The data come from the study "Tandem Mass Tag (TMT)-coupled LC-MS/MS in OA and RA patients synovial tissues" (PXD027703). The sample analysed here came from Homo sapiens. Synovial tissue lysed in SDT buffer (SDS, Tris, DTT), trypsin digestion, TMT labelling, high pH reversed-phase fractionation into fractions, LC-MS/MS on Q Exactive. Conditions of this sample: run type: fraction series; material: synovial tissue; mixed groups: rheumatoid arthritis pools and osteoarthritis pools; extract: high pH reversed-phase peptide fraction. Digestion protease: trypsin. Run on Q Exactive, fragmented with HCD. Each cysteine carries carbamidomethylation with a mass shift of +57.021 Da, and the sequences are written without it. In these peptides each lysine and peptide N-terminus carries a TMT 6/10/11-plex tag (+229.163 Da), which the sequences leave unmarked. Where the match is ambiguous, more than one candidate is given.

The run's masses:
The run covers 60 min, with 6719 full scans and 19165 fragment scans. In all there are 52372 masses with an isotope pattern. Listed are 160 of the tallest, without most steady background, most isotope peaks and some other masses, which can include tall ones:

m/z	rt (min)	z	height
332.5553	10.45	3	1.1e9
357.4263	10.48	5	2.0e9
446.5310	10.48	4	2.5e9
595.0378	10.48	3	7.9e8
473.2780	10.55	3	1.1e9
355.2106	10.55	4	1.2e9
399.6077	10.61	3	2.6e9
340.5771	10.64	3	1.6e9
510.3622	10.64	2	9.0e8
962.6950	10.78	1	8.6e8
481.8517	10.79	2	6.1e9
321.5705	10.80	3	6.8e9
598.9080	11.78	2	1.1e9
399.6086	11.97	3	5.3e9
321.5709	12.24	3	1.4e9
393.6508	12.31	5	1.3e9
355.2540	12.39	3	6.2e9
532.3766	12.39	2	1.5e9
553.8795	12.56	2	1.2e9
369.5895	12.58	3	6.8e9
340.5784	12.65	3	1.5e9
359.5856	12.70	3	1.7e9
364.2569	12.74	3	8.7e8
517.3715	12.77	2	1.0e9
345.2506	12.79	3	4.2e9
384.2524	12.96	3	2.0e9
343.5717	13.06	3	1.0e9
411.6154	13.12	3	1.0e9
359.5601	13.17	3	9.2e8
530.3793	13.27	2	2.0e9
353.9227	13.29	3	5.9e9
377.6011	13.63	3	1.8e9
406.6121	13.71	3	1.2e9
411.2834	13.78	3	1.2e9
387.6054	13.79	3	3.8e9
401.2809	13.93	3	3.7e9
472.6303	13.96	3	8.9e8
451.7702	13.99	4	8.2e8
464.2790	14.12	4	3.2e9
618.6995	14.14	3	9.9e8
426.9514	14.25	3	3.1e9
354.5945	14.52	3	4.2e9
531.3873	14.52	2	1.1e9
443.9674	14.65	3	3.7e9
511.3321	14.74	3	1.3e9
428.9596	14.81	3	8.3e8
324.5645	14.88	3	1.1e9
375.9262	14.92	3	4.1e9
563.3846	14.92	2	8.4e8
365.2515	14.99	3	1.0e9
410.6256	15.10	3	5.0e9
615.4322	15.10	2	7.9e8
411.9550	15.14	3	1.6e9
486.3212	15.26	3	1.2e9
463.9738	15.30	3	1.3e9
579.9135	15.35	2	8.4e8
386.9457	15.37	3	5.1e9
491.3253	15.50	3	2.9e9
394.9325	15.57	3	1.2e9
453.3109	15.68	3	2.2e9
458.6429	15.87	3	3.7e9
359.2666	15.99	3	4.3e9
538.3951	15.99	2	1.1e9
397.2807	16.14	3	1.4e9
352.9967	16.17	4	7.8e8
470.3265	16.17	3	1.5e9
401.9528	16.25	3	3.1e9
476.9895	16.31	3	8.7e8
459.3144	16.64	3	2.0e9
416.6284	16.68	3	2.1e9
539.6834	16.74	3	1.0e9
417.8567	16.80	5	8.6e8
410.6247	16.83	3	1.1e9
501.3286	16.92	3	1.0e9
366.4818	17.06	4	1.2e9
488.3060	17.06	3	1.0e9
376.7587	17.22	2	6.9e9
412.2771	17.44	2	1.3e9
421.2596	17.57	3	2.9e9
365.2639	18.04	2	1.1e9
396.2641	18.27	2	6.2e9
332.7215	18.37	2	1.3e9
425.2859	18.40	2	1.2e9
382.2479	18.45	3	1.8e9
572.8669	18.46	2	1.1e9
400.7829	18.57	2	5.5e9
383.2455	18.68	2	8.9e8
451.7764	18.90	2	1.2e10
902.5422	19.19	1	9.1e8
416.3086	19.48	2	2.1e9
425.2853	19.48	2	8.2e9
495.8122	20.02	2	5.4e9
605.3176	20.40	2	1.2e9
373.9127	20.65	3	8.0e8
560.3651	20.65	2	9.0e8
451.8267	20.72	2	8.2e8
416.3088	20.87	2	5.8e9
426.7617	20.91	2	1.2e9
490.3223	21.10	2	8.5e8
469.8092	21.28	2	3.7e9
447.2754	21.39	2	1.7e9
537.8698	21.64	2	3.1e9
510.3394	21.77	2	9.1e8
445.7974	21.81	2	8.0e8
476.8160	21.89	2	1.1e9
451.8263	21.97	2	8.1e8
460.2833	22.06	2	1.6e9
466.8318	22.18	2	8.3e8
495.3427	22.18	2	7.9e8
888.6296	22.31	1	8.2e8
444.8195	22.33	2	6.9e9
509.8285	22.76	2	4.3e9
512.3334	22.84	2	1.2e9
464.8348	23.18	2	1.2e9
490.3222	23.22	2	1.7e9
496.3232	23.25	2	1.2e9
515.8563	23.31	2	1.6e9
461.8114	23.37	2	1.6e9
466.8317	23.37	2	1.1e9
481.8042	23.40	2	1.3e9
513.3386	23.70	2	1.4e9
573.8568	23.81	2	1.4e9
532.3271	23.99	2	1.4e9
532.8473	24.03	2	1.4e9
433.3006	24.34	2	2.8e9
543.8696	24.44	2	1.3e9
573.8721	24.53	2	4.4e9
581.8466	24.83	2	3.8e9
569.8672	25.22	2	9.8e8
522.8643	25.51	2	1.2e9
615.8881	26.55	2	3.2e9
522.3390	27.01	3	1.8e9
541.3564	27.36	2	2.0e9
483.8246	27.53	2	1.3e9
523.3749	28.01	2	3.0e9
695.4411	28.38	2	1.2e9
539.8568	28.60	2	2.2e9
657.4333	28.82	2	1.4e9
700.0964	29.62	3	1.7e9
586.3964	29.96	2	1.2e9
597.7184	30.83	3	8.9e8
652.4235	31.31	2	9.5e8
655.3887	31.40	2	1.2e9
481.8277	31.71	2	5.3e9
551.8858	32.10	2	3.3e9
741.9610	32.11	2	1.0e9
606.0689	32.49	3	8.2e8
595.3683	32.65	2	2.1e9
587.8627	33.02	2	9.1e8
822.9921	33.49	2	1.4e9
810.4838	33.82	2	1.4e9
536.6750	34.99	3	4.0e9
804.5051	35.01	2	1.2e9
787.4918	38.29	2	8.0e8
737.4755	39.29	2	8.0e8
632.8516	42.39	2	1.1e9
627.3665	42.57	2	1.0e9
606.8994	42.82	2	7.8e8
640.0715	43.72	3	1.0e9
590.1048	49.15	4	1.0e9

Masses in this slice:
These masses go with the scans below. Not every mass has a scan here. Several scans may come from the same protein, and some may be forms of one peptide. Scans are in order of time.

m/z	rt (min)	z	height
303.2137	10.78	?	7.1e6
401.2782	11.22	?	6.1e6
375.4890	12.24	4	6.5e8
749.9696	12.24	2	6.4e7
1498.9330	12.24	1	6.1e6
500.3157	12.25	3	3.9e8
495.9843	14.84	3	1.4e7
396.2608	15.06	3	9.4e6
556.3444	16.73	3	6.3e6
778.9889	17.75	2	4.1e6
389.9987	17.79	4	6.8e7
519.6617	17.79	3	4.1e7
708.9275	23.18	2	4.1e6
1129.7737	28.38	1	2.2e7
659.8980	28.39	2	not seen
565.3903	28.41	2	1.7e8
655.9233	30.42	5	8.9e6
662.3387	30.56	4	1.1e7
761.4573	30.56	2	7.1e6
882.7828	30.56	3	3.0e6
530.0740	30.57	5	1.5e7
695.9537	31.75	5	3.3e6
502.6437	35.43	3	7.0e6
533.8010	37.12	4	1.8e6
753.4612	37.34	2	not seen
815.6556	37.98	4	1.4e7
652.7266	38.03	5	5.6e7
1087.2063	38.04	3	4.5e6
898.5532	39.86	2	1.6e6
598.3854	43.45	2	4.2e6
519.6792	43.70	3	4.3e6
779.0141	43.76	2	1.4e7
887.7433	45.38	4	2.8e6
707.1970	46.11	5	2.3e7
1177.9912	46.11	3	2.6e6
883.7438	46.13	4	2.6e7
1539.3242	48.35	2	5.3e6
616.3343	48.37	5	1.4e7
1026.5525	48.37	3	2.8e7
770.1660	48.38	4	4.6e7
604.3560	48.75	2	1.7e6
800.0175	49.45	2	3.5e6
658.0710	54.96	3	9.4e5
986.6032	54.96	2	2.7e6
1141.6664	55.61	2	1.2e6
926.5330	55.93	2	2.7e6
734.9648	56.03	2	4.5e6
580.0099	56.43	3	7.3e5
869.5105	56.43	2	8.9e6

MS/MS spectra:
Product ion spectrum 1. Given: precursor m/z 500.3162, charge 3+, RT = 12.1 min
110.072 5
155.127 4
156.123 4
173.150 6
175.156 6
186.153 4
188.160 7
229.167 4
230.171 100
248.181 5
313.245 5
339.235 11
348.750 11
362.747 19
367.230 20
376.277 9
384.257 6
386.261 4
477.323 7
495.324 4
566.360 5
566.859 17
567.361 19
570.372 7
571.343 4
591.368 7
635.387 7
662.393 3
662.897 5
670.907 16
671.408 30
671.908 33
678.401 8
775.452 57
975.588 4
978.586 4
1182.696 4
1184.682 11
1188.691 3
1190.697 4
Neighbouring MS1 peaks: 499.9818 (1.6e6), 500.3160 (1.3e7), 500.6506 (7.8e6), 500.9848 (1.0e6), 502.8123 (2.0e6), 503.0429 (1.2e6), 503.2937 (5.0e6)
Matches:
#1 HKPSNTK: near certain
Fragment matches:
- immonium H, 110.07
- whole tag, 230.17
- a1+, 339.24
- b2++, 362.75
- b1+, 367.23
- y1+, 376.28
- y2+, 477.32
- y6++, 566.86
- y6++ M+1, 567.36
- y3+, 591.37
- y4+, 678.40
- y5+, 775.45

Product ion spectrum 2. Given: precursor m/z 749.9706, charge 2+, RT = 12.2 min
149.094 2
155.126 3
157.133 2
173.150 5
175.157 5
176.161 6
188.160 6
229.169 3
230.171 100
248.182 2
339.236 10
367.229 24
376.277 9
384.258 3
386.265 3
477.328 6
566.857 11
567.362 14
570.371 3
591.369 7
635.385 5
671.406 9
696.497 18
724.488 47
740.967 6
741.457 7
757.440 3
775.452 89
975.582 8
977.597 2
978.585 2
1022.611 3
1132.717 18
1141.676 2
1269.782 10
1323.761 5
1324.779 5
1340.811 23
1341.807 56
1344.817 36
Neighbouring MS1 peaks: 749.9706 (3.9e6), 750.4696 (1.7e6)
The same neutral mass as scan 1, at another charge and at about the same time. Shared peaks include that scan's b1+, y1+, y2+, y3+, y5+ and y6++.
Matches:
#1 HKPSNTK: very likely
Fragment matches:
- whole tag, 230.17
- a1+, 339.24
- b1+, 367.23
- y1+, 376.28
- y2+, 477.33
- y6++, 566.86
- y6++ M+1, 567.36
- y3+, 591.37
- a2+, 696.50
- b2+, 724.49
- prec-H2O++, 740.97
- prec-NH3++, 741.46
- y5-H2O+, 757.44
- y5+, 775.45
- b5+, 1022.61
- y6+, 1132.72

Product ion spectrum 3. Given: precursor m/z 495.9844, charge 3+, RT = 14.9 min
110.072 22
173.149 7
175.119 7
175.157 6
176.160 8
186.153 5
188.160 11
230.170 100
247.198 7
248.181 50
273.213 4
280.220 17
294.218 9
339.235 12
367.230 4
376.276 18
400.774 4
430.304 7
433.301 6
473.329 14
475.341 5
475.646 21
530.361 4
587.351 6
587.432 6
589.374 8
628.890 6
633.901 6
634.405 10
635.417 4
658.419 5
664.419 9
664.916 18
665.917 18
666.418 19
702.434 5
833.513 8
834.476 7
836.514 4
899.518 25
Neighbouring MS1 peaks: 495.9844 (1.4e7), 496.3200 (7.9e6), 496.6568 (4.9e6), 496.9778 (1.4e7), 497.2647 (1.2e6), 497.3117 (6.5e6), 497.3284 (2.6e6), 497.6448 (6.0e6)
Matches:
#1 KPGSAGGPK: very likely
Fragment matches:
- whole tag, 230.17
- b1++, 294.22
- y1+, 376.28
- y2+, 473.33
- b1+, 587.43
- y8+, 899.52

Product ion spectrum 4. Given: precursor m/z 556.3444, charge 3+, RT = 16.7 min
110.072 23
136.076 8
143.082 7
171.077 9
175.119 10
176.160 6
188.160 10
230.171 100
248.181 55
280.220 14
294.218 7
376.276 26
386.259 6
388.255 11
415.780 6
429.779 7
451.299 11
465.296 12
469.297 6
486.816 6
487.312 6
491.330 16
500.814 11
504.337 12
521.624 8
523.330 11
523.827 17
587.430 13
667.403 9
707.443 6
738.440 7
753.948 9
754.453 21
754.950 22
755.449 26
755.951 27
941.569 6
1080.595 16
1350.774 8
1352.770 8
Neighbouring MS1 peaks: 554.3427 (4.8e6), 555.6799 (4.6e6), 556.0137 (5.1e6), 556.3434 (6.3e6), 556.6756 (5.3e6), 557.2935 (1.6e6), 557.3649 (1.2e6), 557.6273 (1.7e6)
Matches:
#1 KPSSAAYQK: near certain
Fragment matches:
- immonium Y, 136.08
- whole tag, 230.17
- b1++, 294.22
- y1+, 376.28
- b3++, 386.26
- b4++, 429.78
- b5++, 465.30
- y2-NH3+, 487.31
- b6++, 500.81
- y2+, 504.34
- b1+, 587.43
- y3+, 667.40
- y4+, 738.44
- y8+, 1080.60

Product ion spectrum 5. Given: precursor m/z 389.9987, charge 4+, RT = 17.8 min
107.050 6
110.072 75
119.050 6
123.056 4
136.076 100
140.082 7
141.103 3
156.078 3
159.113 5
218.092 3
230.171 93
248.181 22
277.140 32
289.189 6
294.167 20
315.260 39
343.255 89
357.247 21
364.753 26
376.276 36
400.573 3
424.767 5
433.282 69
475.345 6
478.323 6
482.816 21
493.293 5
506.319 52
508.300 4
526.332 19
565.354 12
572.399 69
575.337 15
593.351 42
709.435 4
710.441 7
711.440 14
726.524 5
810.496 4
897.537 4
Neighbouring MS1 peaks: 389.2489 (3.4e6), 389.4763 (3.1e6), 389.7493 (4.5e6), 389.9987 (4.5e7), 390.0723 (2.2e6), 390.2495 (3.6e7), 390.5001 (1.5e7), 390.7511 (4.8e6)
Matches:
#1 LYSVHRPVK: near certain
Fragment matches:
- immonium H, 110.07
- immonium Y, 136.08
- whole tag, 230.17
- y5+++, 289.19
- int(HR), 294.17
- a1+, 315.26
- b1+, 343.26
- y4++, 364.75
- y1+, 376.28
- y5-NH3++, 424.77
- y5++, 433.28
- y2+, 475.35
- a2+, 478.32
- y6++, 482.82
- b6++, 493.29
- b2+, 506.32
- y7++, 526.33
- a3+, 565.35
- y3+, 572.40
- b3-H2O+, 575.34
- b3+, 593.35

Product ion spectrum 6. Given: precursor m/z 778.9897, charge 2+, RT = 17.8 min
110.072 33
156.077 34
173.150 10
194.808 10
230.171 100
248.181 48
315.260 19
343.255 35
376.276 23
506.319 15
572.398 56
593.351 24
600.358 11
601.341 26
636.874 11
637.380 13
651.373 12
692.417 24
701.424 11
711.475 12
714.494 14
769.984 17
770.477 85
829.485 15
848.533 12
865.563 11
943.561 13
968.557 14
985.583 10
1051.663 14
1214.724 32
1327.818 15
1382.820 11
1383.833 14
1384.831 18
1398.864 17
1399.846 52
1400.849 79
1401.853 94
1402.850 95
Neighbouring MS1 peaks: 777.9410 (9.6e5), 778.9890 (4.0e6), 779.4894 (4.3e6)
The same neutral mass as scan 5, in a different charge state and at about the same time. Recurring here: scan 5's b1+, b2+, b3+, y1+ and y3+.
Matches:
#1 LYSVHRPVK: near certain
Fragment matches:
- immonium H, 110.07
- whole tag, 230.17
- a1+, 315.26
- b1+, 343.26
- y1+, 376.28
- b2+, 506.32
- y3+, 572.40
- b3+, 593.35
- b4+, 692.42
- y4-NH3+, 711.48
- prec-H2O++, 769.98
- prec-NH3++, 770.48
- b5+, 829.49
- y5-NH3+, 848.53
- y5+, 865.56
- b6-NH3+, 968.56
- b6+, 985.58
- y7+, 1051.66
- y8+, 1214.72

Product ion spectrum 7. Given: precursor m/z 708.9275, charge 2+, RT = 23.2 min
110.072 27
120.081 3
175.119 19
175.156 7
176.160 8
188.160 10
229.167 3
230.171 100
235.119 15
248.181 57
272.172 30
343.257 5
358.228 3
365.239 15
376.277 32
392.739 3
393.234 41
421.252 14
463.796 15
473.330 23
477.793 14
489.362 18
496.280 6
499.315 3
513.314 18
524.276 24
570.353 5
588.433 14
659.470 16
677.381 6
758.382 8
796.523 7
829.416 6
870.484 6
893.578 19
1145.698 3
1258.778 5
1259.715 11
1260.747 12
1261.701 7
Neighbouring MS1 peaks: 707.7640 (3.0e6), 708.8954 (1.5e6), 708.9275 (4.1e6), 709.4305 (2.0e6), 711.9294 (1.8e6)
Matches:
#1 YMPHAVLK: near certain
Fragment matches:
- immonium H, 110.07
- whole tag, 230.17
- a1+, 365.24
- y1+, 376.28
- b1+, 393.23
- y2+, 489.36
- a2+, 496.28
- b2+, 524.28
- y3+, 588.43
- y4+, 659.47
- b4+, 758.38
- y5+, 796.52
- b5+, 829.42
- y6+, 893.58

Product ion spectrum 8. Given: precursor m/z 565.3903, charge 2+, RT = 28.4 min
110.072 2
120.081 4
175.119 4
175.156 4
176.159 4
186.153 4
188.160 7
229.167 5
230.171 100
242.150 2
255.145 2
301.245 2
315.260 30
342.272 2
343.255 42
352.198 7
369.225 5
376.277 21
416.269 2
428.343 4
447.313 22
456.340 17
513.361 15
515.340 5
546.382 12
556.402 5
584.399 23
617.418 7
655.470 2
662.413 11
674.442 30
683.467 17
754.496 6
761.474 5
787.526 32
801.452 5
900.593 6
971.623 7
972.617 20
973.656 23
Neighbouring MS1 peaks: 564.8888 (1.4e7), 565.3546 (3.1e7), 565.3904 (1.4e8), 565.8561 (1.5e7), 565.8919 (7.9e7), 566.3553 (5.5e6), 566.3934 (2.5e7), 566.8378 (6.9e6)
Matches:
#1 ILGAVAK: very likely
Fragment matches:
- whole tag, 230.17
- int(LGA), 242.15
- a1+, 315.26
- b1+, 343.26
- y1+, 376.28
- a2+, 428.34
- y2+, 447.31
- b2+, 456.34
- b3+, 513.36
- y3+, 546.38
- a4+, 556.40
- b4+, 584.40
- y4+, 617.42
- a5+, 655.47
- y5+, 674.44
- b5+, 683.47
- y6+, 787.53
Probable second peptide in the scan: VSVFVPPR [z=2] - y1+ 175.12, y3+ 369.23, b2+ 416.27, b3+ 515.34, b4+ 662.41, b5+ 761.47

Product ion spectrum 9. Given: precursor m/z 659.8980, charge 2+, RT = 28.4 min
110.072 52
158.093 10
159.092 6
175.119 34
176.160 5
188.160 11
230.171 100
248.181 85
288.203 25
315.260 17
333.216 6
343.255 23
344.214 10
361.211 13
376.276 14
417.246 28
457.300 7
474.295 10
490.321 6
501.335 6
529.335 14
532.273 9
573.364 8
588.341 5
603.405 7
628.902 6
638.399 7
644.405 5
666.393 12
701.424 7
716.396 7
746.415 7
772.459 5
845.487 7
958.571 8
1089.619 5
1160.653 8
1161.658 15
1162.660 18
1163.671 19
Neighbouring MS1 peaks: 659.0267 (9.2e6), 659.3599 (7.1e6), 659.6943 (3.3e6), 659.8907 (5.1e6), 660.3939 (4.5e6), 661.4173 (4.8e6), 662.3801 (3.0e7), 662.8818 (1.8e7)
Matches:
#1 MLVAGATSIAR: very likely
Fragment matches:
- y1-NH3+, 158.09
- y1+, 175.12
- whole tag, 230.17
- a1+, 333.22
- b1+, 361.21
- b2+, 474.30
- b3+, 573.36
- b4+, 644.41
- b5+, 701.42
- y8+, 746.42
- b6+, 772.46
- y9+, 845.49
- y10+, 958.57

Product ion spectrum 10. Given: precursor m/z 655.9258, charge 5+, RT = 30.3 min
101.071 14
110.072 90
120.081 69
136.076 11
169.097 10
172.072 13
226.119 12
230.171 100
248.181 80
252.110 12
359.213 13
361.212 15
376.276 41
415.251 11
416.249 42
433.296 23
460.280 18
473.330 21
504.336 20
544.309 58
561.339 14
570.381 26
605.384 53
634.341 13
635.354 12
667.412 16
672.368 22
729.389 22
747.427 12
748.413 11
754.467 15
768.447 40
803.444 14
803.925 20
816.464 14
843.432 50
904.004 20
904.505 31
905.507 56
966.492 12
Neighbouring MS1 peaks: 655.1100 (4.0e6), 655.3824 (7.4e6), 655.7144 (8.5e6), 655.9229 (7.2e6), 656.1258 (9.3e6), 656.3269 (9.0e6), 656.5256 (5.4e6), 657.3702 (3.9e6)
Matches:
#1 WQQGNVFSCSVM(ox)HEALHNHYTQK: near certain
Fragment matches:
- immonium Q, 101.07
- immonium H, 110.07
- immonium F, 120.08
- immonium Y, 136.08
- int(GN), 172.07
- whole tag, 230.17
- int(HN), 252.11
- y1+, 376.28
- b1+, 416.25
- y2+, 504.34
- b2+, 544.31
- y3+, 605.38
- y8++, 635.35
- b3+, 672.37
- b4+, 729.39
- y4+, 768.45
- y11++, 803.93
- b5+, 843.43
- y5+, 905.51

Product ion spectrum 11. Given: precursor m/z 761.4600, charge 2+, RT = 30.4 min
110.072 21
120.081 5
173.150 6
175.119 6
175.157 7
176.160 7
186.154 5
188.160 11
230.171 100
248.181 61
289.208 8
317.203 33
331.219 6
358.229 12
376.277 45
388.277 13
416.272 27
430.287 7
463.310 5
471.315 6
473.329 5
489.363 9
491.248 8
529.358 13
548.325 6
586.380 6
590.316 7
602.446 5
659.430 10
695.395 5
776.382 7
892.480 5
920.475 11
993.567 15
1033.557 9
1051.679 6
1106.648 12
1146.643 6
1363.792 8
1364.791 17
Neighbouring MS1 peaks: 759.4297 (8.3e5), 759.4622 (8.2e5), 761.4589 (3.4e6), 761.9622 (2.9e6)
Matches:
#1 SVIGSSCLIK: near certain
Fragment matches:
- whole tag, 230.17
- a1+, 289.21
- b1+, 317.20
- y1+, 376.28
- a2+, 388.28
- b2+, 416.27
- y2+, 489.36
- b3+, 529.36
- b4+, 586.38
- y3+, 602.45
- a7+, 892.48
- b7+, 920.48
- y7+, 993.57
- b8+, 1033.56
- y8+, 1106.65
- b9+, 1146.64

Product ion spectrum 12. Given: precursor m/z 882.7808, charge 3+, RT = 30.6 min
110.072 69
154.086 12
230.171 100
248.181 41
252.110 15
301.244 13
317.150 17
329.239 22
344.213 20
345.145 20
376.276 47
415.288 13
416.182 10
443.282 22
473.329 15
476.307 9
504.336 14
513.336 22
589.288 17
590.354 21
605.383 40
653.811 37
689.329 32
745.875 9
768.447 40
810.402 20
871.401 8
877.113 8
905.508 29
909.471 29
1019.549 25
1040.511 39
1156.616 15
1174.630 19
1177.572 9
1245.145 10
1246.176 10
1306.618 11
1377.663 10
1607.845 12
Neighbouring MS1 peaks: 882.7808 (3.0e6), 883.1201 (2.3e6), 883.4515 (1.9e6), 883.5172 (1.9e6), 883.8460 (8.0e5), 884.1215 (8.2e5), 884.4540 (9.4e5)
Compared with scan 10, this peptide measures about 629.27 Da lighter. Shared peaks include that scan's y1+, y2+, y3+, y4+ and y5+.
Matches:
#1 VFSCSVMHEALHNHYTQK: near certain
Fragment matches:
- immonium H, 110.07
- whole tag, 230.17
- int(HN), 252.11
- a1+, 301.24
- b1+, 329.24
- y1+, 376.28
- b2+, 476.31
- y2+, 504.34
- b8++, 589.29
- y3+, 605.38
- b9++, 653.81
- b10++, 689.33
- b11++, 745.88
- y4+, 768.45
- b5+, 810.40
- prec-NH3+++, 877.11
- y5+, 905.51
- b6+, 909.47
- y6+, 1019.55
- b7+, 1040.51
- y7+, 1156.62
- b8+, 1177.57
- b9+, 1306.62
- b10+, 1377.66

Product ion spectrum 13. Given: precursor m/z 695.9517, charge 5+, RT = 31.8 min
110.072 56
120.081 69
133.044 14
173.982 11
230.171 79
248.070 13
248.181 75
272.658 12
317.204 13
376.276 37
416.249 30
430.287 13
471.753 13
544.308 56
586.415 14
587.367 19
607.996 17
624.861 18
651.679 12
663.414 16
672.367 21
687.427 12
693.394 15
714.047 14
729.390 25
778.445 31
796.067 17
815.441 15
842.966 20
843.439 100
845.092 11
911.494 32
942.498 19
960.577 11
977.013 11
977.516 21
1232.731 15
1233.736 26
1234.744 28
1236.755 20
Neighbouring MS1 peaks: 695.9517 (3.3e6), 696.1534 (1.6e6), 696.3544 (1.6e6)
Compared with scan 10, the neutral mass is about 200.13 Da heavier. Recurring here: that scan's b1+, b2+, b3+, b4+ and b5+.
Matches:
#1 WQQGNVFSCSVM(ox)HEALHNHYTQKSL: very likely
Fragment matches:
- immonium H, 110.07
- immonium F, 120.08
- immonium C(cam), 133.04
- whole tag, 230.17
- b1+, 416.25
- b2+, 544.31
- b3+, 672.37
- y4-NH3+, 687.43
- b4+, 729.39
- a5+, 815.44
- b5+, 843.44
- b6+, 942.50

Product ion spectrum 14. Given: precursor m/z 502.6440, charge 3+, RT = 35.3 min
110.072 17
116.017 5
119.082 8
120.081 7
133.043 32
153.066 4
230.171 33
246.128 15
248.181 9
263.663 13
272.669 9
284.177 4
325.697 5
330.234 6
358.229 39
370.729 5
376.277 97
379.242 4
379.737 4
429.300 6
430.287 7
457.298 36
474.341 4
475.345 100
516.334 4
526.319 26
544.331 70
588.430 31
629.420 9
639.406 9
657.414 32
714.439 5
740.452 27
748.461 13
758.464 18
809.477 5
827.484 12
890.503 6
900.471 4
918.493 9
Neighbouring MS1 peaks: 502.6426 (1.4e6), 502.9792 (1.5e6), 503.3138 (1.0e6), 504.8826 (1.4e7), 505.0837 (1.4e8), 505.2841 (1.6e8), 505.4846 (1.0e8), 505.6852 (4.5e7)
Matches:
#1 QVSLTCLVK: near certain
Fragment matches:
- immonium C(cam), 133.04
- whole tag, 230.17
- a1+, 330.23
- b1+, 358.23
- y1+, 376.28
- a2+, 429.30
- b2+, 457.30
- y2+, 475.35
- a3+, 516.33
- b3-H2O+, 526.32
- b3+, 544.33
- y3+, 588.43
- a4+, 629.42
- b4-H2O+, 639.41
- b4+, 657.41
- b5-H2O+, 740.45
- y4+, 748.46
- b5+, 758.46
- a6+, 890.50
- b6+, 918.49

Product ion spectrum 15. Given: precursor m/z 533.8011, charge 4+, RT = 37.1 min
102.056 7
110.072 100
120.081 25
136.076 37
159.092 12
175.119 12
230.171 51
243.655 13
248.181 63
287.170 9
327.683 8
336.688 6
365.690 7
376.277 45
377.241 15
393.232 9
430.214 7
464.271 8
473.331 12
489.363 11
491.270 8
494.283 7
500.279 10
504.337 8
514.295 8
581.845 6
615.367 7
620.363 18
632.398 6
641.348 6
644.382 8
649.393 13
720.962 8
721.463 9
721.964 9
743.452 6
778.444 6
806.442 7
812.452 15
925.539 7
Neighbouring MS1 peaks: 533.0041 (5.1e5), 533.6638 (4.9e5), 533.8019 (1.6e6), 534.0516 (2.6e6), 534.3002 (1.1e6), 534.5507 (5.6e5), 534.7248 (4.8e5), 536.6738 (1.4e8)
Matches:
#1 FHTGLVDAHLYCLK: near certain
Fragment matches:
- immonium H, 110.07
- immonium F, 120.08
- immonium Y, 136.08
- whole tag, 230.17
- b4-H2O++, 327.68
- b4++, 336.69
- y1+, 376.28
- b1+, 377.24
- b5++, 393.23
- y2+, 489.36
- b7-H2O++, 491.27
- b7++, 500.28
- b2+, 514.30
- y3+, 649.39
- y4+, 812.45
- y5+, 925.54

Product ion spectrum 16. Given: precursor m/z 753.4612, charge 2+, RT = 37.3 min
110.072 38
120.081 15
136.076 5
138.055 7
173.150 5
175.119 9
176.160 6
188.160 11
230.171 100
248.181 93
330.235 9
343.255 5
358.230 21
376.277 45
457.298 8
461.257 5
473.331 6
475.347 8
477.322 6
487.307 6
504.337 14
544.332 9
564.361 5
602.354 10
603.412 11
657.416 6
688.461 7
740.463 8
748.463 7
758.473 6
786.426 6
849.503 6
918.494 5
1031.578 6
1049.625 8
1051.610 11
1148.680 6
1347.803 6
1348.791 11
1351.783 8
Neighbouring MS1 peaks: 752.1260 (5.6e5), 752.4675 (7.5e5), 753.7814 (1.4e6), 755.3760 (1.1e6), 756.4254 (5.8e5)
Same neutral mass as scan 14, at another charge, but 2 min later. The peaks in common include that scan's b1+, b2+, b3+, b4+, b6+, y1+, y2+ and y4+.
Matches:
#1 QVSLTCLVK: near certain
Fragment matches:
- whole tag, 230.17
- a1+, 330.24
- b1+, 358.23
- y1+, 376.28
- b2+, 457.30
- y2+, 475.35
- b3+, 544.33
- b4+, 657.42
- y4+, 748.46
- y5+, 849.50
- b6+, 918.49
- b7+, 1031.58
- y7+, 1049.63

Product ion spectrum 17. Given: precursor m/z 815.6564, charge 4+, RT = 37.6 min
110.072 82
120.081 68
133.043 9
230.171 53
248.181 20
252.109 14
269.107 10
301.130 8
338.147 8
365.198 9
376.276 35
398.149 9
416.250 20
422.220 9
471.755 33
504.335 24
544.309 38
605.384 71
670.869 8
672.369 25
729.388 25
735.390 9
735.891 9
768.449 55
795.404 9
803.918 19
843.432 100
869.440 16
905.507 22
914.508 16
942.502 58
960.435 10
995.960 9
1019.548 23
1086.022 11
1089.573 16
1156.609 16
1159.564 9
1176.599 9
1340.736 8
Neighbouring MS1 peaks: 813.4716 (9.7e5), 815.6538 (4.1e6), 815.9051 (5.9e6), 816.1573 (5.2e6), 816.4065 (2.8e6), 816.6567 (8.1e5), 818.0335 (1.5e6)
Relative to scan 10, the neutral mass is about 16.00 Da lighter. The peaks in common include that scan's b4+, b5+, y1+, y2+, y3+, y4+, y5+ and y11++.
Matches:
#1 WQQGNVFSCSVMHEALHNHYTQK: near certain
Fragment matches:
- immonium H, 110.07
- immonium F, 120.08
- immonium C(cam), 133.04
- whole tag, 230.17
- int(HN), 252.11
- int(MH), 269.11
- int(HY), 301.13
- int(HEA), 338.15
- y1+, 376.28
- int(MHE), 398.15
- b1+, 416.25
- y2+, 504.34
- b2+, 544.31
- y3+, 605.38
- y9++, 670.87
- b3+, 672.37
- b4+, 729.39
- y10++, 735.39
- y10++ M+1, 735.89
- y4+, 768.45
- y11-NH3++, 795.40
- y11++, 803.92
- b5+, 843.43
- y12++, 869.44
- y5+, 905.51
- a6+, 914.51
- b6+, 942.50
- b14++, 960.44
- b15++, 995.96
- y6+, 1019.55
- y16++, 1086.02
- b7+, 1089.57
- y7+, 1156.61
- y17++, 1159.56
- b8+, 1176.60
- y9+, 1340.74

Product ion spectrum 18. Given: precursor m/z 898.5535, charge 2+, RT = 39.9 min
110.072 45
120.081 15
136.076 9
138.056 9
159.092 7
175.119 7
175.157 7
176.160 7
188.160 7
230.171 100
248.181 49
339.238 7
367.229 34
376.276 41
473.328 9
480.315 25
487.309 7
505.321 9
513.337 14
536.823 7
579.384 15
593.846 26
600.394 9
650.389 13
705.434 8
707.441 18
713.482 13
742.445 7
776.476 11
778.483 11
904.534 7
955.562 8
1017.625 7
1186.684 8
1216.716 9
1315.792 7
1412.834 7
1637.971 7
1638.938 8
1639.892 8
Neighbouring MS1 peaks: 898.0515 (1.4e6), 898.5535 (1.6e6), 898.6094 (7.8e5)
Matches:
#1 HLVQALQASLEK via the M+1 peak: near certain
Fragment matches:
- immonium H, 110.07
- whole tag, 230.17
- a1+, 339.24
- b1+, 367.23
- y1+, 376.28
- b2+, 480.32
- y2-H2O+, 487.31
- y2+, 505.32
- b8-H2O++, 536.82
- b3+, 579.38
- y3-H2O+, 600.39
- y4+, 705.43
- b4+, 707.44
- y5+, 776.48
- b5+, 778.48
- y6+, 904.53
- y7+, 1017.63
- y9+, 1216.72
- y10+, 1315.79

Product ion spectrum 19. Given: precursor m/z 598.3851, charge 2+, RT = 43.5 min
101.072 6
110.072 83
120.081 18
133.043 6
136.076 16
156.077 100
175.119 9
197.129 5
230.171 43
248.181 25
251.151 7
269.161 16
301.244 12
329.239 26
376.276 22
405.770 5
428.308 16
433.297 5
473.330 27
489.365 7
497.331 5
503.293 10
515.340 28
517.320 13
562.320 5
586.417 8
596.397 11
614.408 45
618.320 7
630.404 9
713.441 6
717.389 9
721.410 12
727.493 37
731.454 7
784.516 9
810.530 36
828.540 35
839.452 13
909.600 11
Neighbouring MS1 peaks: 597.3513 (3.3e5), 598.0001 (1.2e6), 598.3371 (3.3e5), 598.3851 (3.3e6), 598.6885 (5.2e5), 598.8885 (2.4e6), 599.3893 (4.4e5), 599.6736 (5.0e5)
Matches:
#1 VVSVLTVLH: near certain
Fragment matches:
- immonium H, 110.07
- y1+, 156.08
- whole tag, 230.17
- y2-H2O+, 251.15
- y2+, 269.16
- a1+, 301.24
- b1+, 329.24
- b2+, 428.31
- b3-H2O+, 497.33
- b3+, 515.34
- a4+, 586.42
- b4-H2O+, 596.40
- b4+, 614.41
- b5+, 727.49
- b6-H2O+, 810.53
- b6+, 828.54
- b7-H2O+, 909.60

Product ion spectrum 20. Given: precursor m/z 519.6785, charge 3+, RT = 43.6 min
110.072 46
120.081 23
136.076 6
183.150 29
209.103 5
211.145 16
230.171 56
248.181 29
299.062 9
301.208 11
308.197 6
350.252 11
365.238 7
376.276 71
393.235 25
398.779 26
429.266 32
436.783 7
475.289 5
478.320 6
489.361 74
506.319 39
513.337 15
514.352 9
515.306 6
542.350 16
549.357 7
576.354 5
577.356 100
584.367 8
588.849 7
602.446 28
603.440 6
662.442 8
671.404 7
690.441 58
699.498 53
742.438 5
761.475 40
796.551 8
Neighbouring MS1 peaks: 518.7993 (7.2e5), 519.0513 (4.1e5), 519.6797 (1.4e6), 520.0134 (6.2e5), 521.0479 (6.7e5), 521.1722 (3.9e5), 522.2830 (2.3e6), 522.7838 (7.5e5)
Matches:
#1 YLAIAPPIIK: near certain
Fragment matches:
- immonium Y, 136.08
- int(PI-CO), 183.15
- int(PI), 211.15
- whole tag, 230.17
- int(PPI), 308.20
- y4++, 350.25
- a1+, 365.24
- y1+, 376.28
- b1+, 393.24
- y5++, 398.78
- a2+, 478.32
- y2+, 489.36
- b2+, 506.32
- a3+, 549.36
- b3+, 577.36
- y3+, 602.45
- a4+, 662.44
- b4+, 690.44
- y4+, 699.50
- b5+, 761.48
- y5+, 796.55

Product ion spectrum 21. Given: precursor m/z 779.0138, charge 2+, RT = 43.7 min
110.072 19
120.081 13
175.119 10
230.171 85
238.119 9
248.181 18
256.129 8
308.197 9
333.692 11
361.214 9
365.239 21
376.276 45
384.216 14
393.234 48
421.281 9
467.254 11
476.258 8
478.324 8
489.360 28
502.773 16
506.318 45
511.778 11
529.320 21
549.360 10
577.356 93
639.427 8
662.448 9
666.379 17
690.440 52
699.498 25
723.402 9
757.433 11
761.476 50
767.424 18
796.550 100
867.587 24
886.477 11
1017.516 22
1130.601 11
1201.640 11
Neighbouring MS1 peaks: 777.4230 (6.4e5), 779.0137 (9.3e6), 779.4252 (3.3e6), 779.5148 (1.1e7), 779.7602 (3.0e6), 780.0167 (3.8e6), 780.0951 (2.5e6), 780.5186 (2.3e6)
The same neutral mass as scan 20, at another charge and at about the same time. Recurring here: scan 20's b2+, b3+, b4+, b5+, y1+, y2+, y4+ and y5+.
Matches:
#1 YLAIAPPIIK: near certain
Fragment matches:
- whole tag, 230.17
- int(PPI), 308.20
- a1+, 365.24
- y1+, 376.28
- b1+, 393.23
- int(PPII), 421.28
- a2+, 478.32
- y2+, 489.36
- b2+, 506.32
- a3+, 549.36
- b3+, 577.36
- a4+, 662.45
- b4+, 690.44
- y4+, 699.50
- b5+, 761.48
- y5+, 796.55
- y6+, 867.59

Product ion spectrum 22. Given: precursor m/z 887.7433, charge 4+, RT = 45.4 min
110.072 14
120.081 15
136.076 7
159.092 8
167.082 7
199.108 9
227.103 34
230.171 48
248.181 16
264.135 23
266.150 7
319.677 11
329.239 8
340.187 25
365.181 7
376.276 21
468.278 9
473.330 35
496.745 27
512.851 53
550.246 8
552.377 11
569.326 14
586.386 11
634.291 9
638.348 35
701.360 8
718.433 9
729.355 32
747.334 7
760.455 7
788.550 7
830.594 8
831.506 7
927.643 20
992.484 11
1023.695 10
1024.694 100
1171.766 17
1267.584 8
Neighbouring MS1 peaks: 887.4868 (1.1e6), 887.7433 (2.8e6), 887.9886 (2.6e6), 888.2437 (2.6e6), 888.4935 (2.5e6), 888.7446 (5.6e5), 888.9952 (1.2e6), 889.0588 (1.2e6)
Matches:
#1 THTCPP(ox)CPAPELLGGPSVFLFPPKPK: long shot
#2 THTCP(ox)PCPAPELLGGPSVFLFPPKPK: long shot
Fragment matches (best match):
- immonium H, 110.07
- immonium F, 120.08
- int(PE-CO), 199.11
- int(PE), 227.10
- whole tag, 230.17
- int(PAP), 266.15
- int(PEL), 340.19
- b4++, 365.18
- y1+, 376.28
- b2+, 468.28
- y2+, 473.33
- y5++, 512.85
- b7++, 550.25
- b3+, 569.33
- y6++, 586.39
- b9++, 634.29
- a4+, 701.36
- b4+, 729.36
- b11++, 747.33
- y3+, 830.59
- y4+, 927.64
- y5+, 1024.69
- y6+, 1171.77
- b9+, 1267.58

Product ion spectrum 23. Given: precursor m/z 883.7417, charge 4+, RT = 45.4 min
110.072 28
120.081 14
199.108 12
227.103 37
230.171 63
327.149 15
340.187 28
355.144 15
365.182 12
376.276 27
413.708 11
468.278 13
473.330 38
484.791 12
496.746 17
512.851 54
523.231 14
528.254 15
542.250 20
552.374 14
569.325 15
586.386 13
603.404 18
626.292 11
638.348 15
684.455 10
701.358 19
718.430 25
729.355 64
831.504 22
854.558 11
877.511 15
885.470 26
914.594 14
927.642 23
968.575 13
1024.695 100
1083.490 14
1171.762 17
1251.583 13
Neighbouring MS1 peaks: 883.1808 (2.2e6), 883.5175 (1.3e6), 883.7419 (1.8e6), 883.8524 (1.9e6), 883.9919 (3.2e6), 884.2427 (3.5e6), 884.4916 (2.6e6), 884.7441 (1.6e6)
Matches:
#1 THTCPPCPAPELLGGPSVFLFPPKPK: very likely
Fragment matches:
- immonium H, 110.07
- immonium F, 120.08
- int(PE-CO), 199.11
- int(PE), 227.10
- whole tag, 230.17
- int(PEL), 340.19
- int(CPP), 355.14
- b4++, 365.18
- y1+, 376.28
- b5++, 413.71
- b2+, 468.28
- y2+, 473.33
- y5++, 512.85
- int(PPCPA), 523.23
- b7++, 542.25
- int(PPK), 552.37
- b3+, 569.33
- y6++, 586.39
- b9++, 626.29
- a4+, 701.36
- b4+, 729.36
- y4+, 927.64
- y5+, 1024.70
- b7+, 1083.49
- y6+, 1171.76
- b9+, 1251.58

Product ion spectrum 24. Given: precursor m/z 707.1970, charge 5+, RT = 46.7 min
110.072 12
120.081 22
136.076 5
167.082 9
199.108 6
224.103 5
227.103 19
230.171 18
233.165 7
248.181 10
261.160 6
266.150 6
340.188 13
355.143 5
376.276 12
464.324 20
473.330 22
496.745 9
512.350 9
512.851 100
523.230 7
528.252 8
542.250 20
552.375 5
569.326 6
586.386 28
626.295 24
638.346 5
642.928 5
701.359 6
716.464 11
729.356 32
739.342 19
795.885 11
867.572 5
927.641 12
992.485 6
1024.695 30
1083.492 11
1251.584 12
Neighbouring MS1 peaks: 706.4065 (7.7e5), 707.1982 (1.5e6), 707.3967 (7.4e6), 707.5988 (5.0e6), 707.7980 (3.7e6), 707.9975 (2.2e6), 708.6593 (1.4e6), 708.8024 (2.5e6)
Same neutral mass as scan 23, in a different charge state. Recurring here: scan 23's b9+, b9++, y1+, y2+, y4+, y5+, y5++ and y6++.
Matches:
#1 THTCPPCPAPELLGGPSVFLFPPKPK: near certain
Fragment matches:
- immonium H, 110.07
- immonium F, 120.08
- int(PE-CO), 199.11
- int(PE), 227.10
- whole tag, 230.17
- int(FL-CO), 233.17
- int(FL), 261.16
- int(PAP), 266.15
- int(PEL), 340.19
- int(CPP), 355.14
- y1+, 376.28
- y4++, 464.32
- y2+, 473.33
- y5++, 512.85
- int(PPCPA), 523.23
- b7++, 542.25
- int(PPK), 552.38
- b3+, 569.33
- y6++, 586.39
- b9++, 626.30
- y7++, 642.93
- a4+, 701.36
- y8++, 716.46
- b4+, 729.36
- b11++, 739.34
- b12++, 795.89
- y4+, 927.64
- b17-H2O++, 992.49
- y5+, 1024.70
- b7+, 1083.49
- b9+, 1251.58

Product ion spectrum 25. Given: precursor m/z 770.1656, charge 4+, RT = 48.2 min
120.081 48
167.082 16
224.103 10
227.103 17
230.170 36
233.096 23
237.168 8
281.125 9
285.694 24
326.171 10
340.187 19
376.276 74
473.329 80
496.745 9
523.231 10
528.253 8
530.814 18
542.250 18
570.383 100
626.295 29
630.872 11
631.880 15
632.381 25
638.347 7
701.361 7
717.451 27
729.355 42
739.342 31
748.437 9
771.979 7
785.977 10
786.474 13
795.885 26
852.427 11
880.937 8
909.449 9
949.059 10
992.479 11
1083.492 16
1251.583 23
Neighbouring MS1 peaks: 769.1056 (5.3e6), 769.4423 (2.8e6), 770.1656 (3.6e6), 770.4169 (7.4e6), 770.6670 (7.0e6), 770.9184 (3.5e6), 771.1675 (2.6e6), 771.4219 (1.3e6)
Relative to scan 23, this peptide measures about 454.30 Da lighter. Shared peaks include that scan's b4+, b7+, b7++, b9+, b9++, y1+ and y2+. Shifted by that mass, divided by the ion's charge: that scan's y5+ to 570.38 (y3+ here), y5++ to 285.69 (y3++ here), y6+ to 717.45 (y4+ here).
Matches:
#1 THTCPPCPAPELLGGPSVFLFPPK: near certain
Fragment matches:
- immonium F, 120.08
- int(PE), 227.10
- whole tag, 230.17
- y2++, 237.17
- y3++, 285.69
- int(PEL), 340.19
- y1+, 376.28
- y2+, 473.33
- int(PPCPA), 523.23
- b7++, 542.25
- y3+, 570.38
- b9++, 626.30
- a4+, 701.36
- y4+, 717.45
- b4+, 729.36
- b11++, 739.34
- b12++, 795.89
- b13++, 852.43
- b14++, 880.94
- b15++, 909.45
- b17-H2O++, 992.48
- b7+, 1083.49
- b9+, 1251.58

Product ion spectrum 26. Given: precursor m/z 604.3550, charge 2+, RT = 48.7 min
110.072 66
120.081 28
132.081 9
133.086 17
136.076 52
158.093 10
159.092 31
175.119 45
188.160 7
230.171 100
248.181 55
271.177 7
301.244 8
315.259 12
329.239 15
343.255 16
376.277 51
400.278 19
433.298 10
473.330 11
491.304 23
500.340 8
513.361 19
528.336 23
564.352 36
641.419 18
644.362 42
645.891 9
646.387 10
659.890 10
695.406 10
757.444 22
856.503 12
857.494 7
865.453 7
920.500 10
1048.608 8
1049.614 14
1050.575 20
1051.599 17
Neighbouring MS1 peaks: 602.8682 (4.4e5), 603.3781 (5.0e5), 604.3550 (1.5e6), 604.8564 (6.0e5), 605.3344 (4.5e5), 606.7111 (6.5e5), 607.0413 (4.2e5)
Matches:
#1 LWDLYLR: very likely
Fragment matches:
- immonium Y, 136.08
- y1-NH3+, 158.09
- immonium W, 159.09
- y1+, 175.12
- whole tag, 230.17
- y2-NH3+, 271.18
- a1+, 315.26
- b1+, 343.26
- y4+, 564.35
- b3+, 644.36
- b4+, 757.44
- y6+, 865.45

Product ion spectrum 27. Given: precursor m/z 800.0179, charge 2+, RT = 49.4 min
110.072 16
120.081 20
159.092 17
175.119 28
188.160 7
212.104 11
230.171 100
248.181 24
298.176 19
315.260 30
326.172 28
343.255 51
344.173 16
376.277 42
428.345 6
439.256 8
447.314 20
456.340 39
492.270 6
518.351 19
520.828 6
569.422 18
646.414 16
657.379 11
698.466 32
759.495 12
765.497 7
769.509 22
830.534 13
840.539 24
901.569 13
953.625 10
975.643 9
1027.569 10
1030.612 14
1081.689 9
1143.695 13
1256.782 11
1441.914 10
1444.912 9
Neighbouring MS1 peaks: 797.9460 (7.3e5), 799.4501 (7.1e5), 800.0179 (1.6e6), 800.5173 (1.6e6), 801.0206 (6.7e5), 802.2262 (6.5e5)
Matches:
#1 IILEAALQAAK: near certain
Fragment matches:
- whole tag, 230.17
- a1+, 315.26
- b1+, 343.26
- y1+, 376.28
- a2+, 428.35
- y2+, 447.31
- b2+, 456.34
- y3+, 518.35
- b3+, 569.42
- y4+, 646.41
- b4+, 698.47
- y5+, 759.50
- b5+, 769.51
- y6+, 830.53
- b6+, 840.54
- y7+, 901.57
- b7+, 953.63
- y8+, 1030.61
- b8+, 1081.69
- y9+, 1143.70
- y10+, 1256.78

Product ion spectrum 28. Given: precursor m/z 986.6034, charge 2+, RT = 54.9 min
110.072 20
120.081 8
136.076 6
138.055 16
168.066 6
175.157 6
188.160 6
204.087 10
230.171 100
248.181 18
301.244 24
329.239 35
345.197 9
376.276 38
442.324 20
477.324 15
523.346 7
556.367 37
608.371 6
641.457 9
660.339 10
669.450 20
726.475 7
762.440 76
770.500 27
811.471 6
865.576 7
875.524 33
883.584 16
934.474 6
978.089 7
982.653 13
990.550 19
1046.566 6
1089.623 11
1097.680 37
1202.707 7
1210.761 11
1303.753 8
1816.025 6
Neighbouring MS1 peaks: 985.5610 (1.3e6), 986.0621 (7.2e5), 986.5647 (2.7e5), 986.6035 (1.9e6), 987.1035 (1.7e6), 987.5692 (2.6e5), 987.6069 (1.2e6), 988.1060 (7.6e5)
Matches:
#1 VLNLTLVDLPGMTK: near certain
Fragment matches:
- whole tag, 230.17
- a1+, 301.24
- b1+, 329.24
- y1+, 376.28
- b2+, 442.32
- y2+, 477.32
- b3+, 556.37
- y3+, 608.37
- a4+, 641.46
- b4+, 669.45
- y5+, 762.44
- b5+, 770.50
- b6-H2O+, 865.58
- y6+, 875.52
- b6+, 883.58
- prec-NH3++, 978.09
- b7+, 982.65
- y7+, 990.55
- y8+, 1089.62
- b8+, 1097.68
- y9+, 1202.71
- b9+, 1210.76
- y10+, 1303.75

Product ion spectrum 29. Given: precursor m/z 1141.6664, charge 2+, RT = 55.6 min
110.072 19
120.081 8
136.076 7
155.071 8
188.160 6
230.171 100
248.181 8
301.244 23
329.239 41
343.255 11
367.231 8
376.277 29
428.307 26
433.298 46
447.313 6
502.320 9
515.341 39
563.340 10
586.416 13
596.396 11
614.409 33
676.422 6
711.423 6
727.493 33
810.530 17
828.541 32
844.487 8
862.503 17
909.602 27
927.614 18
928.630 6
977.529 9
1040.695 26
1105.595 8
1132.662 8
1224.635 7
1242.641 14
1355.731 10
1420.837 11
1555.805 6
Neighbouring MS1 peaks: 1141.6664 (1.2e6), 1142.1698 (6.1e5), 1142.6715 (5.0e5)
Matches: not identified

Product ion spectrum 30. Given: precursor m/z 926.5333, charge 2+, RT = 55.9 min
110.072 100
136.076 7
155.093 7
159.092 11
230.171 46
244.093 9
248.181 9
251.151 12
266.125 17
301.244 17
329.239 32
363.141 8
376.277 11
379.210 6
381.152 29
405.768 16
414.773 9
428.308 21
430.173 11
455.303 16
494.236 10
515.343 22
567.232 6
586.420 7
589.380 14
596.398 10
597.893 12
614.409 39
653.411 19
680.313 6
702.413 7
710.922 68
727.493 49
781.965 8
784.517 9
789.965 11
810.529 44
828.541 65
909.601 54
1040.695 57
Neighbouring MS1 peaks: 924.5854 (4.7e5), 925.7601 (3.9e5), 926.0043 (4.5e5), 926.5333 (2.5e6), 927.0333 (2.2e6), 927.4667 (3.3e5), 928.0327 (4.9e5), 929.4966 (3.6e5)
Against scan 19, the neutral mass is about 656.30 Da heavier. Shared peaks include that scan's b1+, b2+, b3+, b4+, b5+ and b6+.
Matches:
#1 VVSVLTVLHQDWLN: near certain
Fragment matches:
- immonium H, 110.07
- immonium W, 159.09
- whole tag, 230.17
- int(QD), 244.09
- int(LH), 251.15
- int(HQ), 266.13
- a1+, 301.24
- b1+, 329.24
- int(LHQ), 379.21
- int(HQD), 381.15
- b2+, 428.31
- int(QDW), 430.17
- int(LHQD), 494.24
- b3+, 515.34
- int(HQDW), 567.23
- b9++, 589.38
- b4-H2O+, 596.40
- b4+, 614.41
- b10++, 653.41
- b11-NH3++, 702.41
- b11++, 710.92
- b5+, 727.49
- b6-H2O+, 810.53
- b6+, 828.54
- b7-H2O+, 909.60
- b8+, 1040.70

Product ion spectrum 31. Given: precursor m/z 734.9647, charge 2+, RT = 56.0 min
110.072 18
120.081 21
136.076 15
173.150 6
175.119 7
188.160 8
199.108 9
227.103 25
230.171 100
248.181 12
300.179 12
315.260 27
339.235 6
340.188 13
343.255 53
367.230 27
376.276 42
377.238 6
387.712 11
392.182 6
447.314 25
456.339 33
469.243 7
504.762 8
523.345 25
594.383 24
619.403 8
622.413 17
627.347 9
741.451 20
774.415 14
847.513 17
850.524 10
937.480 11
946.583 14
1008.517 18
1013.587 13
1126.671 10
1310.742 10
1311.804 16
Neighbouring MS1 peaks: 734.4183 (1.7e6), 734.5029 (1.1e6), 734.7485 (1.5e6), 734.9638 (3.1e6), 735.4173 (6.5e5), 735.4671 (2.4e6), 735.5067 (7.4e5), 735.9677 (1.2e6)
Matches:
#1 LLYDIVFK: near certain
Fragment matches:
- immonium F, 120.08
- immonium Y, 136.08
- whole tag, 230.17
- a1+, 315.26
- b1+, 343.26
- y1+, 376.28
- int(LYD), 392.18
- b2+, 456.34
- y2+, 523.35
- b3+, 619.40
- y3+, 622.41
- b5+, 847.51
- y5+, 850.52
- b6+, 946.58
- y6+, 1013.59
- y7+, 1126.67
Probable second peptide in the scan: HPYFYAPELLFFAK [z=3] - y2+ 447.31, y3+ 594.38, b3+ 627.35, y4+ 741.45, b4+ 774.42, b5+ 937.48, b6+ 1008.52

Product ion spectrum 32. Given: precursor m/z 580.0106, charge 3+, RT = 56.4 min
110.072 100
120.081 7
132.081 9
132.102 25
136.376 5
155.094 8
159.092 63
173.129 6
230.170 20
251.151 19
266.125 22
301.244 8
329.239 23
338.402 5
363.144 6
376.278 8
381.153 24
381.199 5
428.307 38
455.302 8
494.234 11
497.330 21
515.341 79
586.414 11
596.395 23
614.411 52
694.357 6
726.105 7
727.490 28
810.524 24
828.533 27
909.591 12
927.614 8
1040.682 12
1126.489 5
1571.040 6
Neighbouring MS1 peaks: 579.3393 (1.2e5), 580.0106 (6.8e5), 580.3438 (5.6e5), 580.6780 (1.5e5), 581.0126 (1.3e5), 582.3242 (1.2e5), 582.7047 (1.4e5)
Compared with scan 30, this peptide measures about 114.04 Da lighter. Shared peaks include that scan's b1+, b2+, b3+, b4+, b5+, b6+ and b8+.
Matches:
#1 VVSVLTVLHQDWL: near certain
Fragment matches:
- immonium H, 110.07
- y1+, 132.10
- immonium W, 159.09
- whole tag, 230.17
- int(LH), 251.15
- int(HQ), 266.13
- a1+, 301.24
- b1+, 329.24
- int(HQD), 381.15
- b2+, 428.31
- int(LHQD), 494.23
- b3-H2O+, 497.33
- b3+, 515.34
- a4+, 586.41
- b4-H2O+, 596.40
- b4+, 614.41
- b5+, 727.49
- b6-H2O+, 810.52
- b6+, 828.53
- b7-H2O+, 909.59
- b7+, 927.61
- b8+, 1040.68

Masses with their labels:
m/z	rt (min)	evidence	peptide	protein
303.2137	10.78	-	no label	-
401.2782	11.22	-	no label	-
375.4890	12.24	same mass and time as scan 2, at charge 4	HKPSNTK	Immunoglobulin gamma-1 heavy chain (P0DOX5) (or a close relative)
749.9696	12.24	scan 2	HKPSNTK	Immunoglobulin gamma-1 heavy chain (P0DOX5) (or a close relative)
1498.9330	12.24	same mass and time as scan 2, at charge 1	HKPSNTK	Immunoglobulin gamma-1 heavy chain (P0DOX5) (or a close relative)
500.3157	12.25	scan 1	HKPSNTK	Immunoglobulin gamma-1 heavy chain (P0DOX5) (or a close relative)
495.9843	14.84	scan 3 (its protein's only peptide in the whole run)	KPGSAGGPK	CLASP2 (rests on one peptide)
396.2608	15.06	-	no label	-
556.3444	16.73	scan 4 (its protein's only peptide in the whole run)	KPSSAAYQK	SDC2 (rests on one peptide)
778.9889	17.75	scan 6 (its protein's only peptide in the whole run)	LYSVHRPVK	MFAP5 (rests on one peptide)
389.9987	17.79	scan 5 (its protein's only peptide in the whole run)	LYSVHRPVK	MFAP5 (rests on one peptide)
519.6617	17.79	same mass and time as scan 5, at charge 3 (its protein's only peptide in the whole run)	LYSVHRPVK	MFAP5 (rests on one peptide)
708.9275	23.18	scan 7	YMPHAVLK	PRPF8
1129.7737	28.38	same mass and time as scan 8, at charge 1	ILGAVAK	VCL (or a close relative)
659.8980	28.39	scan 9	MLVAGATSIAR	VCL
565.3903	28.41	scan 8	ILGAVAK	VCL (or a close relative)
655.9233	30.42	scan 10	WQQGNVFSCSVM(ox)HEALHNHYTQK	Immunoglobulin gamma-1 heavy chain (P0DOX5) (or a close relative)
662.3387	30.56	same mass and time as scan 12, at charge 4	VFSCSVMHEALHNHYTQK	Immunoglobulin gamma-1 heavy chain (P0DOX5) (or a close relative)
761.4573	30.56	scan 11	SVIGSSCLIK	EIF2B3
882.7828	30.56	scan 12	VFSCSVMHEALHNHYTQK	Immunoglobulin gamma-1 heavy chain (P0DOX5) (or a close relative)
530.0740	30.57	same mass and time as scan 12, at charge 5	VFSCSVMHEALHNHYTQK	Immunoglobulin gamma-1 heavy chain (P0DOX5) (or a close relative)
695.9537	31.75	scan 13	WQQGNVFSCSVM(ox)HEALHNHYTQKSL	Immunoglobulin gamma-1 heavy chain (P0DOX5) (or a close relative)
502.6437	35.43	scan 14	QVSLTCLVK	Immunoglobulin gamma-1 heavy chain (P0DOX5) (or a close relative)
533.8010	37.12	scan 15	FHTGLVDAHLYCLK	EIF2B3
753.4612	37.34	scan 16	QVSLTCLVK	Immunoglobulin gamma-1 heavy chain (P0DOX5) (or a close relative)
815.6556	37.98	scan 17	WQQGNVFSCSVMHEALHNHYTQK	Immunoglobulin gamma-1 heavy chain (P0DOX5) (or a close relative)
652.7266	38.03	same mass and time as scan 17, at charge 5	WQQGNVFSCSVMHEALHNHYTQK	Immunoglobulin gamma-1 heavy chain (P0DOX5) (or a close relative)
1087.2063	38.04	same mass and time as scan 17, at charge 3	WQQGNVFSCSVMHEALHNHYTQK	Immunoglobulin gamma-1 heavy chain (P0DOX5) (or a close relative)
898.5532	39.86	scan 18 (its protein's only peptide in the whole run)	HLVQALQASLEK via the M+1 peak	GOLGA3 (rests on one peptide)
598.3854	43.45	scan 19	VVSVLTVLH	Immunoglobulin gamma-1 heavy chain (P0DOX5) (or a close relative)
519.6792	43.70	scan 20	YLAIAPPIIK	DDB1
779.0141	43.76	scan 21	YLAIAPPIIK	DDB1
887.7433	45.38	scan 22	THTCPP(ox)CPAPELLGGPSVFLFPPKPK (only a guess)	Immunoglobulin gamma-1 heavy chain (P0DOX5) (or a close relative), if the peptide is right
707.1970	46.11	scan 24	THTCPPCPAPELLGGPSVFLFPPKPK	Immunoglobulin gamma-1 heavy chain (P0DOX5) (or a close relative)
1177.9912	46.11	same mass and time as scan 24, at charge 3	THTCPPCPAPELLGGPSVFLFPPKPK	Immunoglobulin gamma-1 heavy chain (P0DOX5) (or a close relative)
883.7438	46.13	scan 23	THTCPPCPAPELLGGPSVFLFPPKPK	Immunoglobulin gamma-1 heavy chain (P0DOX5) (or a close relative)
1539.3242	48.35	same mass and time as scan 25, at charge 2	THTCPPCPAPELLGGPSVFLFPPK	Immunoglobulin gamma-1 heavy chain (P0DOX5) (or a close relative)
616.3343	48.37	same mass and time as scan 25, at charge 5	THTCPPCPAPELLGGPSVFLFPPK	Immunoglobulin gamma-1 heavy chain (P0DOX5) (or a close relative)
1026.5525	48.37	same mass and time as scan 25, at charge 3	THTCPPCPAPELLGGPSVFLFPPK	Immunoglobulin gamma-1 heavy chain (P0DOX5) (or a close relative)
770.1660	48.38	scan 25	THTCPPCPAPELLGGPSVFLFPPK	Immunoglobulin gamma-1 heavy chain (P0DOX5) (or a close relative)
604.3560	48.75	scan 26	LWDLYLR	PBRM1
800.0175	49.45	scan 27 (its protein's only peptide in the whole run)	IILEAALQAAK	GOLGA3 (rests on one peptide)
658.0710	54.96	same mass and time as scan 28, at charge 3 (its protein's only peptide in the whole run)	VLNLTLVDLPGMTK	DNM1 (rests on one peptide)
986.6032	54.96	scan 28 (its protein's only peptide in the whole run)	VLNLTLVDLPGMTK	DNM1 (rests on one peptide)
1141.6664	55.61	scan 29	no label	-
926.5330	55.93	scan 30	VVSVLTVLHQDWLN	Immunoglobulin gamma-1 heavy chain (P0DOX5) (or a close relative)
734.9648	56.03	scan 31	LLYDIVFK	SP100
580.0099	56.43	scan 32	VVSVLTVLHQDWL	Immunoglobulin gamma-1 heavy chain (P0DOX5) (or a close relative)
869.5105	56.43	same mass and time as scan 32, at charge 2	VVSVLTVLHQDWL	Immunoglobulin gamma-1 heavy chain (P0DOX5) (or a close relative)

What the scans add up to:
- Scans 1, 2, 10, 12, 13, 14, 16, 17, 19, 23, 24, 25, 30 and 32: 10 peptides of Immunoglobulin gamma-1 heavy chain (P0DOX5). These scans cover residues 206-212, 225-250, 304-317, 364-372 and 419-443 of its 449 residues. Each could also come from a close relative. Scan 22 may belong here too.
- Scans 8 and 9: 2 peptides of Vinculin (VCL, P18206). These scans cover residues 748-758 and 824-830 of its 1134 residues. 1 of the peptides could also come from a close relative.
- Scans 11 and 15: 2 peptides of Translation initiation factor eIF2B subunit gamma (EIF2B3, Q9NR50). These scans cover residues 195-208 and 373-382 of its 452 residues.
- Scans 18 and 27: 2 peptides of Golgin subfamily A member 3 (GOLGA3, Q08378). These scans cover residues 776-786 and 1172-1183 of its 1498 residues.